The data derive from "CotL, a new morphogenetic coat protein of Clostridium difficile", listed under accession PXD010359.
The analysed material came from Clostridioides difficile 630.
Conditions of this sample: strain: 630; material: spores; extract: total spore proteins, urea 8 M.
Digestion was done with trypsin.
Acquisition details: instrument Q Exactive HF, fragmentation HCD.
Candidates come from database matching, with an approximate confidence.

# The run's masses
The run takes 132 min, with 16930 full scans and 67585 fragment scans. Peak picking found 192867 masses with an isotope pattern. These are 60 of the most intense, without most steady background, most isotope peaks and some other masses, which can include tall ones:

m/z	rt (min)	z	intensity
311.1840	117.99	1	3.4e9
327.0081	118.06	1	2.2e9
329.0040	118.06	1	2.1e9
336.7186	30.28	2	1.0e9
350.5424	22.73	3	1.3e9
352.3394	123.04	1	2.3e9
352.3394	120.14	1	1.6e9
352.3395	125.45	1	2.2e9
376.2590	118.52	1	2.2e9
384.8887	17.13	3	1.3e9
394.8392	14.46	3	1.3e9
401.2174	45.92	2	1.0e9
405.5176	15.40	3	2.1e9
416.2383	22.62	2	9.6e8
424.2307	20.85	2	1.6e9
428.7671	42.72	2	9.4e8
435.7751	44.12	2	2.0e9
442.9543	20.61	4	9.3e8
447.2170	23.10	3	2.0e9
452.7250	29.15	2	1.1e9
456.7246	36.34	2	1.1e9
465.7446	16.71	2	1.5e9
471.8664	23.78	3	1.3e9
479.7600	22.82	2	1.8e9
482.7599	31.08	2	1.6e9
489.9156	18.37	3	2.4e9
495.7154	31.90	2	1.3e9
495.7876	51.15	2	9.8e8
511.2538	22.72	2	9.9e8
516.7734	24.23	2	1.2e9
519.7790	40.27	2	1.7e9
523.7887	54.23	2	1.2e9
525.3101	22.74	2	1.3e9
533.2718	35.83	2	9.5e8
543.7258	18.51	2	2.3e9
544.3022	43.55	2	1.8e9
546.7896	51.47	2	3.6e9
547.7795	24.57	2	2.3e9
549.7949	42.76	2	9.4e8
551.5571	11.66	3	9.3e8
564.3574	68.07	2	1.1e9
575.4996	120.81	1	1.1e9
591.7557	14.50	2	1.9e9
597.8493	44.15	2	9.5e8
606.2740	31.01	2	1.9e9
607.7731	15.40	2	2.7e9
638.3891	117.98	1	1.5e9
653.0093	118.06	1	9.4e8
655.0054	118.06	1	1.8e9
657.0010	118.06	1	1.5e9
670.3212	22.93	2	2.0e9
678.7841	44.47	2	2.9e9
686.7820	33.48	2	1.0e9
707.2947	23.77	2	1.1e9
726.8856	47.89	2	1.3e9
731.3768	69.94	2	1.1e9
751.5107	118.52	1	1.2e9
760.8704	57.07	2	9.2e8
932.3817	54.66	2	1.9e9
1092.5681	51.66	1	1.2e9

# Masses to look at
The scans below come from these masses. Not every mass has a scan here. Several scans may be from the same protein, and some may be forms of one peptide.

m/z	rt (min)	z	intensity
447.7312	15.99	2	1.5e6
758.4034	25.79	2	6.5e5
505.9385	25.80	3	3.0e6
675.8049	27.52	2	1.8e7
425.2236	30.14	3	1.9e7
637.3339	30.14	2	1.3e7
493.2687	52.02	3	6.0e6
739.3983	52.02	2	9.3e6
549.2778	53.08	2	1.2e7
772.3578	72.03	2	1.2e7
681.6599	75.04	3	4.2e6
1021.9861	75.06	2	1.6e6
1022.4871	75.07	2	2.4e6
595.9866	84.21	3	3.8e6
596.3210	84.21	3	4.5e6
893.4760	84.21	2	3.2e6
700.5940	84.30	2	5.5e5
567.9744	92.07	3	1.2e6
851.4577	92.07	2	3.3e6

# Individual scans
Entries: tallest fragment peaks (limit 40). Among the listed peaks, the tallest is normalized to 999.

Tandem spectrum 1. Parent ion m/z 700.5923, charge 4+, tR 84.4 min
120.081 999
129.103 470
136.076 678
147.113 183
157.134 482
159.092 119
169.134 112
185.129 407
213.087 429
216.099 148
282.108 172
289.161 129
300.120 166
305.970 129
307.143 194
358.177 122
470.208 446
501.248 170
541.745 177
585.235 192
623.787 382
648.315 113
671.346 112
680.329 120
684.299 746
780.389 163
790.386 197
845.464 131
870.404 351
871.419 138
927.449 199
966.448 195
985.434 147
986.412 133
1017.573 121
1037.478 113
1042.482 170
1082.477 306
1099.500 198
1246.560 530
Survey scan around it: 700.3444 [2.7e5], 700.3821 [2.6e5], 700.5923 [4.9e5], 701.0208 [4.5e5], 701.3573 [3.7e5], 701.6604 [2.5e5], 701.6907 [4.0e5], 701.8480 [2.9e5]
Matched peaks: 147.113: y1 +K | 307.143: y2 +C[+57.0215] | 470.208: y3 +Y | 585.235: y4 +D | 684.299: y5 +V | 870.404: y7 +SV | 985.434: y8 +D | 1082.477: y9 +P | 541.745: y9^2 | 129.103: y1-H2O | 213.087: int PD | 282.108: int PDS-H2O | 300.120: int PDS | 120.081: Imm-F | 136.076: Imm-Y
Plausible peptides:
#1 LDKDNIIEEGKNLSFPDSVVDYC[+57.0215]K picked at isotope +1 (45%)
#2 LDKDNIIEEGKN[+0.9840]LSFPDSVVDYC[+57.0215]K (25%)
#3 LDKDN[+0.9840]IIEEGKNLSFPDSVVDYC[+57.0215]K (20%)
The extra dalton could be deamidation or an isotope peak.
Protein: Pyruvate carboxylase (pycA, Q18CA4)

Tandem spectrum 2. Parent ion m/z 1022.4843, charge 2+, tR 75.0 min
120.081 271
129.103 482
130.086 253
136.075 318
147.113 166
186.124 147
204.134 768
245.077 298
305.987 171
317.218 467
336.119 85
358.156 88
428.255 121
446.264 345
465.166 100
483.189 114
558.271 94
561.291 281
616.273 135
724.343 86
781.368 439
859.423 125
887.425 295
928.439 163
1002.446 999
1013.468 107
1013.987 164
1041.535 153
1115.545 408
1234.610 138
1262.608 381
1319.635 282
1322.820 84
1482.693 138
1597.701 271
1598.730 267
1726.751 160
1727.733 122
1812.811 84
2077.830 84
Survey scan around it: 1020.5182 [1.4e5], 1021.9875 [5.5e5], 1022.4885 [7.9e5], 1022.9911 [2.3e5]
Matched peaks: 147.113: y1 +K | 204.134: y2 +G | 317.218: y3 +L | 446.264: y4 +E | 561.291: y5 +D | 724.343: y6 +Y | 781.368: y7 +G | 928.439: y8 +F | 1041.535: y9 +L | 616.273: b5 | 887.425: b8 +TGI | 1002.446: b9 +D | 1115.545: b10 +L | 558.271: b10^2 | 1262.608: b11 +F | 1319.635: b12 +G | 1482.693: b13 +Y | 1597.701: b14 +D | 1726.751: b15 +E | 129.103: y1-H2O | 130.086: y1-NH3 | 186.124: y2-H2O | 428.255: y4-H2O | 859.423: a8 | 1234.610: a11 | 1013.468: parent-NH3^2 | 245.077: int DE | 336.119: int GYD | 465.166: int GYDE | 483.189: int FGYD | 120.081: Imm-F | 136.075: Imm-Y
Plausible peptides:
#1 NTERDTGIDLFGYDELGK picked at isotope +1 (99%)
Protein: Pyruvate carboxylase (pycA, Q18CA4)

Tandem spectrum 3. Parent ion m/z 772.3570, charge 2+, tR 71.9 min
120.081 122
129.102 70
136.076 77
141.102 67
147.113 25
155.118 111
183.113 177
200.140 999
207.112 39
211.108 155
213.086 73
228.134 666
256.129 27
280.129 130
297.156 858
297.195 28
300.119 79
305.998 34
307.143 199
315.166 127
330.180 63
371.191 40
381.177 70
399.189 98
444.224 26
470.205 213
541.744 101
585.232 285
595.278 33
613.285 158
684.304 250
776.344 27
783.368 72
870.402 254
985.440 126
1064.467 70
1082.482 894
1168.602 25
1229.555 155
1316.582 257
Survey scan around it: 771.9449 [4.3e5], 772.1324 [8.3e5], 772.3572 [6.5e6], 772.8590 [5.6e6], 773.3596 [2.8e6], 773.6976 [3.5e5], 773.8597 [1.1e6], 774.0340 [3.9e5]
Matched peaks: 147.113: y1 +K | 307.143: y2 +C[+57.0215] | 470.205: y3 +Y | 585.232: y4 +D | 684.304: y5 +V | 783.368: y6 +V | 870.402: y7 +S | 1082.482: y9 +PD | 541.744: y9^2 | 1229.555: y10 +F | 1316.582: y11 +S | 228.134: b2 +NL | 315.166: b3 +S | 129.102: y1-H2O | 1064.467: y9-H2O | 211.108: b2-NH3 | 297.156: b3-H2O | 444.224: b4-H2O | 200.140: a2 | 213.086: int PD | 300.119: int PDS | 399.189: int PDSV | 613.285: int PDSVVD | 120.081: Imm-F | 136.076: Imm-Y
Plausible peptides:
#1 NLSFPDSVVDYC[+57.0215]K (99%)
Protein: Pyruvate carboxylase (pycA, Q18CA4)

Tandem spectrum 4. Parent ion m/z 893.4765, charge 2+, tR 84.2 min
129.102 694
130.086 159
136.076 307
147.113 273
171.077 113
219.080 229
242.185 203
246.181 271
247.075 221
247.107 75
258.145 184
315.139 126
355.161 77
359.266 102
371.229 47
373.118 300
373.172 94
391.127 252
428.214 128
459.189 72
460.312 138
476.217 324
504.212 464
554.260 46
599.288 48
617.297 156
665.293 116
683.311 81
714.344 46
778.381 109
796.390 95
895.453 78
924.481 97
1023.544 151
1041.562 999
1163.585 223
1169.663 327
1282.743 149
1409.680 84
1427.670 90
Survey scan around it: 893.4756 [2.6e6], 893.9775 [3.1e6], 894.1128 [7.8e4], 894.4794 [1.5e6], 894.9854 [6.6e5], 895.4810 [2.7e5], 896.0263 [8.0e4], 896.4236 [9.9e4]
Matched peaks: 147.113: y1 +K | 246.181: y2 +V | 359.266: y3 +L | 460.312: y4 +T | 1041.562: y9 | 1169.663: y10 +K | 1282.743: y11 +L | 247.075: b2 +DM | 391.127: b4 +SG | 504.212: b5 +L | 617.297: b6 +L | 1163.585: b11 | 714.344: b13^2 +YT | 129.102: y1-H2O | 130.086: y1-NH3 | 1023.544: y9-H2O | 373.118: b4-H2O | 599.288: b6-H2O | 1409.680: b13-H2O | 219.080: a2 | 476.217: a5 | 242.185: int LK | 258.145: int SGL | 371.229: int SGLL | 136.076: Imm-Y
Plausible peptides:
#1 DMSGLLKPYSAYTLVK (99%)
Protein: Pyruvate carboxylase (pycA, Q18CA4)

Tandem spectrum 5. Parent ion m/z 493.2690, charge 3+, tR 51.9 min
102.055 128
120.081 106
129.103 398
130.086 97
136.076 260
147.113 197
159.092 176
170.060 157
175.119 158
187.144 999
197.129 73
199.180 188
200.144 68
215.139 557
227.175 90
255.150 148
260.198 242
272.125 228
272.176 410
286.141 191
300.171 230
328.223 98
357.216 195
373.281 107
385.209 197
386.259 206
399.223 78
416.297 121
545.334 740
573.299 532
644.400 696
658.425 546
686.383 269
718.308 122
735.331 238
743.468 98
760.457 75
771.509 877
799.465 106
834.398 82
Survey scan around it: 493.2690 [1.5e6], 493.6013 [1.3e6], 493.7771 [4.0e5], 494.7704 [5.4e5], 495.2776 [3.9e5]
Matched peaks: 147.113: y1 +K | 260.198: y2 +I | 373.281: y3 +I | 187.144: y3^2 | 545.334: y5 +GD | 644.400: y6 +V | 743.468: y7 +V | 735.331: b6 | 834.398: b7 +V | 129.103: y1-H2O | 130.086: y1-NH3 | 718.308: b6-NH3 | 272.125: int VGD | 286.141: int GDI | 385.209: int EVVG | 399.223: int GDII | 102.055: Imm-E | 136.076: Imm-Y
Plausible peptides:
#1 YKEANEVVGDIIK (99%)
Protein: Pyruvate carboxylase (pycA, Q18CA4)

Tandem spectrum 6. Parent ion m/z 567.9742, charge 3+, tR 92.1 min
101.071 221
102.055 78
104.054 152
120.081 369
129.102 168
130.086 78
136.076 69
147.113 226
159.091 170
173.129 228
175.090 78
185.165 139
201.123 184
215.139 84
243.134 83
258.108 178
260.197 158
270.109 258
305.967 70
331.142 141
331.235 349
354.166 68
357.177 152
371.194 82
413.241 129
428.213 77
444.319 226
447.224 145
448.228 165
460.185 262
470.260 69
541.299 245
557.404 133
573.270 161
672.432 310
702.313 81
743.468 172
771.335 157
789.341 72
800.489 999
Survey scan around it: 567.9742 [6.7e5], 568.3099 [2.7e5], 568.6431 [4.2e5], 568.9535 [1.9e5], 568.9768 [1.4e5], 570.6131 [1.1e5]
Matched peaks: 147.113: y1 +K | 260.197: y2 +I | 331.235: y3 +A | 444.319: y4 +I | 557.404: y5 +I | 672.432: y6 +D | 743.468: y7 +A | 800.489: y8 +G | 331.142: b3 +MAQ | 460.185: b4 +E | 573.270: b5 +L | 702.313: b6 +E | 789.341: b7 +S | 129.102: y1-H2O | 130.086: y1-NH3 | 771.335: b7-H2O | 175.090: a2 | 173.129: int SL-CO | 201.123: int SL | 215.139: int EL-CO | 243.134: int EL | 258.108: int QE | 357.177: int LGAD | 371.194: int QEL | 413.241: int ADII | 101.071: Imm-Q | 102.055: Imm-E | 104.054: Imm-M
Plausible peptides:
#1 MAQELESLGADIIAIK (99%)
Protein: Pyruvate carboxylase (pycA, Q18CA4)

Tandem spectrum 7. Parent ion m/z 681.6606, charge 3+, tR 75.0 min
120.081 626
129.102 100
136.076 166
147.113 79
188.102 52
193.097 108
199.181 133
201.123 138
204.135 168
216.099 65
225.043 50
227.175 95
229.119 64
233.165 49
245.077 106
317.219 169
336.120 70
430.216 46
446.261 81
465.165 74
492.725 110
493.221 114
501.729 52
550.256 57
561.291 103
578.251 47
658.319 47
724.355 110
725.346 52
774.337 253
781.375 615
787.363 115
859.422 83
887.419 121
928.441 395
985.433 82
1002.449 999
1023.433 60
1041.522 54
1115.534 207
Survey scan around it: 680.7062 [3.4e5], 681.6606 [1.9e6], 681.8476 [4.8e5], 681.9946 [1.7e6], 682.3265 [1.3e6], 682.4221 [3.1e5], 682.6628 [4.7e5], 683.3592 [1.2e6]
Matched peaks: 147.113: y1 +K | 204.135: y2 +G | 317.219: y3 +L | 446.261: y4 +E | 561.291: y5 +D | 724.355: y6 +Y | 781.375: y7 +G | 928.441: y8 +F | 1041.522: y9 +L | 216.099: b2 +NT | 774.337: b7 | 887.419: b8 +I | 1002.449: b9 +D | 501.729: b9^2 | 1115.534: b10 +L | 129.102: y1-H2O | 985.433: b9-NH3 | 492.725: b9-H2O^2 | 493.221: b9-NH3^2 | 188.102: a2 | 201.123: int ID-CO | 229.119: int ID | 245.077: int DE | 336.120: int GYD | 465.165: int GYDE | 120.081: Imm-F | 136.076: Imm-Y
Plausible peptides:
#1 NTERDTGIDLFGYDELGK (99%)
Protein: Pyruvate carboxylase (pycA, Q18CA4)

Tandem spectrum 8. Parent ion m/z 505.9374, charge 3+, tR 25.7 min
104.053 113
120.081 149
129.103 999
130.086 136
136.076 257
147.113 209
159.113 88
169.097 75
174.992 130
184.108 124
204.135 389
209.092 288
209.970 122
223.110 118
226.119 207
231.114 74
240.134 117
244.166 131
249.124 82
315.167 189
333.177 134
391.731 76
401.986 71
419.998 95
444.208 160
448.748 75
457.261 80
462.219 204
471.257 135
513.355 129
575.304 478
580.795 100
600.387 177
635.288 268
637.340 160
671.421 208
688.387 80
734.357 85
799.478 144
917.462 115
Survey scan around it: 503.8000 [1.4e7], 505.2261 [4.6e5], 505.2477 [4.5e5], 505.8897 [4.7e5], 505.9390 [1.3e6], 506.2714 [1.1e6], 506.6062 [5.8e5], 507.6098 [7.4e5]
Matched peaks: 147.113: y1 +K | 204.135: y2 +G | 333.177: y3 +E | 462.219: y4 +E | 575.304: y5 +I | 688.387: y6 +I | 917.462: y8 +DN | 580.795: y10^2 +DK | 637.340: y11^2 +L | 471.257: b4 | 129.103: y1-H2O | 130.086: y1-NH3 | 315.167: y3-H2O | 444.208: y4-H2O | 226.119: b2-NH3
Plausible peptides:
#1 NKLDKDNIIEEGK (99%)
Protein: Pyruvate carboxylase (pycA, Q18CA4)

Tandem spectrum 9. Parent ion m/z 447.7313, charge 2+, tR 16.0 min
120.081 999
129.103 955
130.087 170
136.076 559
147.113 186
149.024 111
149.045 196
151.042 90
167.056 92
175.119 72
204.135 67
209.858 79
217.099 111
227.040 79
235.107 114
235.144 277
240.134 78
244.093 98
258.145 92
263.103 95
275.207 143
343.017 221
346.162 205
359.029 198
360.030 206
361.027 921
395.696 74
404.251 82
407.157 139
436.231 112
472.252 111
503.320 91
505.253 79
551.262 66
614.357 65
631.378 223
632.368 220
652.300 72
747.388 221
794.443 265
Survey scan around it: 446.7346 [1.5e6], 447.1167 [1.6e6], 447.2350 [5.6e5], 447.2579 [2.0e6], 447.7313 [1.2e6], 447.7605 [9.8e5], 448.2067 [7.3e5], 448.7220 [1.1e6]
Matched peaks: 147.113: y1 +K | 404.251: y3 +KE | 503.320: y4 +V | 632.368: y5 +E | 747.388: y6 +D | 263.103: b2 +FD | 129.103: y1-H2O | 130.087: y1-NH3 | 258.145: y2-H2O | 614.357: y5-H2O | 235.107: a2 | 120.081: Imm-F
Plausible peptides:
#1 FDEVKEK (99%)
Protein: Pyruvate carboxylase (pycA, Q18CA4)

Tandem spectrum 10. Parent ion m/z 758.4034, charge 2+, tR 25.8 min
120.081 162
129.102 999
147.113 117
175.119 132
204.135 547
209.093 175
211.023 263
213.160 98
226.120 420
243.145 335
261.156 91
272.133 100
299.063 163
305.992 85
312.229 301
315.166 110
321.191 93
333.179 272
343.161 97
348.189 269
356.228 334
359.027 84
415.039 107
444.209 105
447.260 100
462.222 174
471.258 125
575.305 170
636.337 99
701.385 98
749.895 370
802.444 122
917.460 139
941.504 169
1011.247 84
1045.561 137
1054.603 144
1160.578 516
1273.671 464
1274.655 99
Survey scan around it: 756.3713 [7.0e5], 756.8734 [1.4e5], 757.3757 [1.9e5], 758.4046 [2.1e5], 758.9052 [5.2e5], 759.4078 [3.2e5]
The same neutral mass as scan 8, at another charge and at about the same time. Shared peaks include scan 8's b4, y1, y2, y3, y4, y5 and y8.
Matched peaks: 147.113: y1 +K | 204.135: y2 +G | 333.179: y3 +E | 462.222: y4 +E | 575.305: y5 +I | 802.444: y7 +NI | 917.460: y8 +D | 1045.561: y9 +K | 1160.578: y10 +D | 1273.671: y11 +L | 701.385: y12^2 +K | 243.145: b2 +NK | 356.228: b3 +L | 471.258: b4 +D | 941.504: b8 | 1054.603: b9 +I | 129.102: y1-H2O | 315.166: y3-H2O | 444.209: y4-H2O | 226.120: b2-NH3 | 749.895: parent-NH3^2 | 343.161: int DNI
Plausible peptides:
#1 NKLDKDNIIEEGK (99%)
Protein: Pyruvate carboxylase (pycA, Q18CA4)

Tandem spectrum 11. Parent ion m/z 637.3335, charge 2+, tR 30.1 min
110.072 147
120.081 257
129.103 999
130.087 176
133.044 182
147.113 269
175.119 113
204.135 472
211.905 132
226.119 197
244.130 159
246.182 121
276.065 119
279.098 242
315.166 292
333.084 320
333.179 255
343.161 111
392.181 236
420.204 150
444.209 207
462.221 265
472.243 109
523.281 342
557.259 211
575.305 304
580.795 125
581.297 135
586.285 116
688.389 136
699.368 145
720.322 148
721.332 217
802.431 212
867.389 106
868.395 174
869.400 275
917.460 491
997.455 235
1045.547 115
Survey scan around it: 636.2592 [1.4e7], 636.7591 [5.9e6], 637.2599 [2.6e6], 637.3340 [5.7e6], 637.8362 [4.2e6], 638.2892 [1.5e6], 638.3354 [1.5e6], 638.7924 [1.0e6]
Compared with scan 8, the neutral mass is about 242.14 Da lighter. Shared peaks include that scan's y1, y2, y3, y4, y5, y6, y8 and y10^2.
Matched peaks: 147.113: y1 +K | 204.135: y2 +G | 333.179: y3 +E | 462.221: y4 +E | 575.305: y5 +I | 688.389: y6 +I | 802.431: y7 +N | 917.460: y8 +D | 1045.547: y9 +K | 523.281: y9^2 | 580.795: y10^2 +D | 472.243: b4 | 586.285: b5 +N | 699.368: b6 +I | 129.103: y1-H2O | 130.087: y1-NH3 | 315.166: y3-H2O | 444.209: y4-H2O | 244.130: int DK | 343.161: int DNI | 581.297: y10^2 isotope
Plausible peptides:
#1 LDKDNIIEEGK (99%)
Protein: Pyruvate carboxylase (pycA, Q18CA4)
Probably mixed in: C[+57.0215]DGAFYHMNR (2+), giving 175.119: y1 | 276.065: b2 | 333.084: b3 | 420.204: y3 | 557.259: y4 | 720.322: y5 | 867.389: y6

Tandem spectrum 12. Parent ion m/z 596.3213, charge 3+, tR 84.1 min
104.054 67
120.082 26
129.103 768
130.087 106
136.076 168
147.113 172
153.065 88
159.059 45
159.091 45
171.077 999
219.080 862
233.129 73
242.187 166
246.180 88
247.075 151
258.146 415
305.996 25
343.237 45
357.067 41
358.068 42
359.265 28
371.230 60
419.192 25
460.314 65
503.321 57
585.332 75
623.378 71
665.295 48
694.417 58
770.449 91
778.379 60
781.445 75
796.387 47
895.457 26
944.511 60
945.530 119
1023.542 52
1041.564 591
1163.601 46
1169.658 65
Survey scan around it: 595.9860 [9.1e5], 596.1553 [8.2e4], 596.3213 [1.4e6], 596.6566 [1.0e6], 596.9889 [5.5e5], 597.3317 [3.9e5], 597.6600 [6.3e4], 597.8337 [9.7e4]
Matched peaks: 147.113: y1 +K | 246.180: y2 +V | 359.265: y3 +L | 460.314: y4 +T | 623.378: y5 +Y | 694.417: y6 +A | 781.445: y7 +S | 944.511: y8 +Y | 1041.564: y9 +P | 1169.658: y10 +K | 585.332: y10^2 | 770.449: y14^2 | 247.075: b2 +DM | 129.103: y1-H2O | 130.087: y1-NH3 | 219.080: a2 | 242.187: int LK | 258.146: int SGL | 371.230: int SGLL | 419.192: int PYSA | 104.054: Imm-M | 136.076: Imm-Y
Plausible peptides:
#1 DMSGLLKPYSAYTLVK picked at isotope +1 (99%)
Protein: Pyruvate carboxylase (pycA, Q18CA4)

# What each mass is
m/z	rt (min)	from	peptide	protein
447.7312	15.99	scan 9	FDEVKEK	pycA
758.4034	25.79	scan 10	NKLDKDNIIEEGK	pycA
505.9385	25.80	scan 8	NKLDKDNIIEEGK	pycA
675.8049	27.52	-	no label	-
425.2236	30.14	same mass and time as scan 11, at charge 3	LDKDNIIEEGK	pycA
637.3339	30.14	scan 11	LDKDNIIEEGK	pycA
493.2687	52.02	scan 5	YKEANEVVGDIIK	pycA
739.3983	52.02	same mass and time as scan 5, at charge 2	YKEANEVVGDIIK	pycA
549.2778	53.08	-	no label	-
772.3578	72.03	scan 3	NLSFPDSVVDYC[+57.0215]K	pycA
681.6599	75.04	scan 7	NTERDTGIDLFGYDELGK	pycA
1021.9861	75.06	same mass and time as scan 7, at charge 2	NTERDTGIDLFGYDELGK	pycA
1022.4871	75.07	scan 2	NTERDTGIDLFGYDELGK picked at isotope +1	pycA
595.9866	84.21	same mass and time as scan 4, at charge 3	DMSGLLKPYSAYTLVK	pycA
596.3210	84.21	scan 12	DMSGLLKPYSAYTLVK picked at isotope +1	pycA
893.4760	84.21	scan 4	DMSGLLKPYSAYTLVK	pycA
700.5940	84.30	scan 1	LDKDNIIEEGKNLSFPDSVVDYC[+57.0215]K picked at isotope +1 (uncertain)	pycA
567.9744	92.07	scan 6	MAQELESLGADIIAIK	pycA
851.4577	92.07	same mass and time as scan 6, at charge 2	MAQELESLGADIIAIK	pycA

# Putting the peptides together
- Scans 1, 2, 3, 4, 5, 6, 7, 8, 9, 10, 11 and 12: 9 peptides of Pyruvate carboxylase (pycA, Q18CA4). These scans cover residues 694-725, 786-803, 852-871 and 889-914 of its 1143 residues.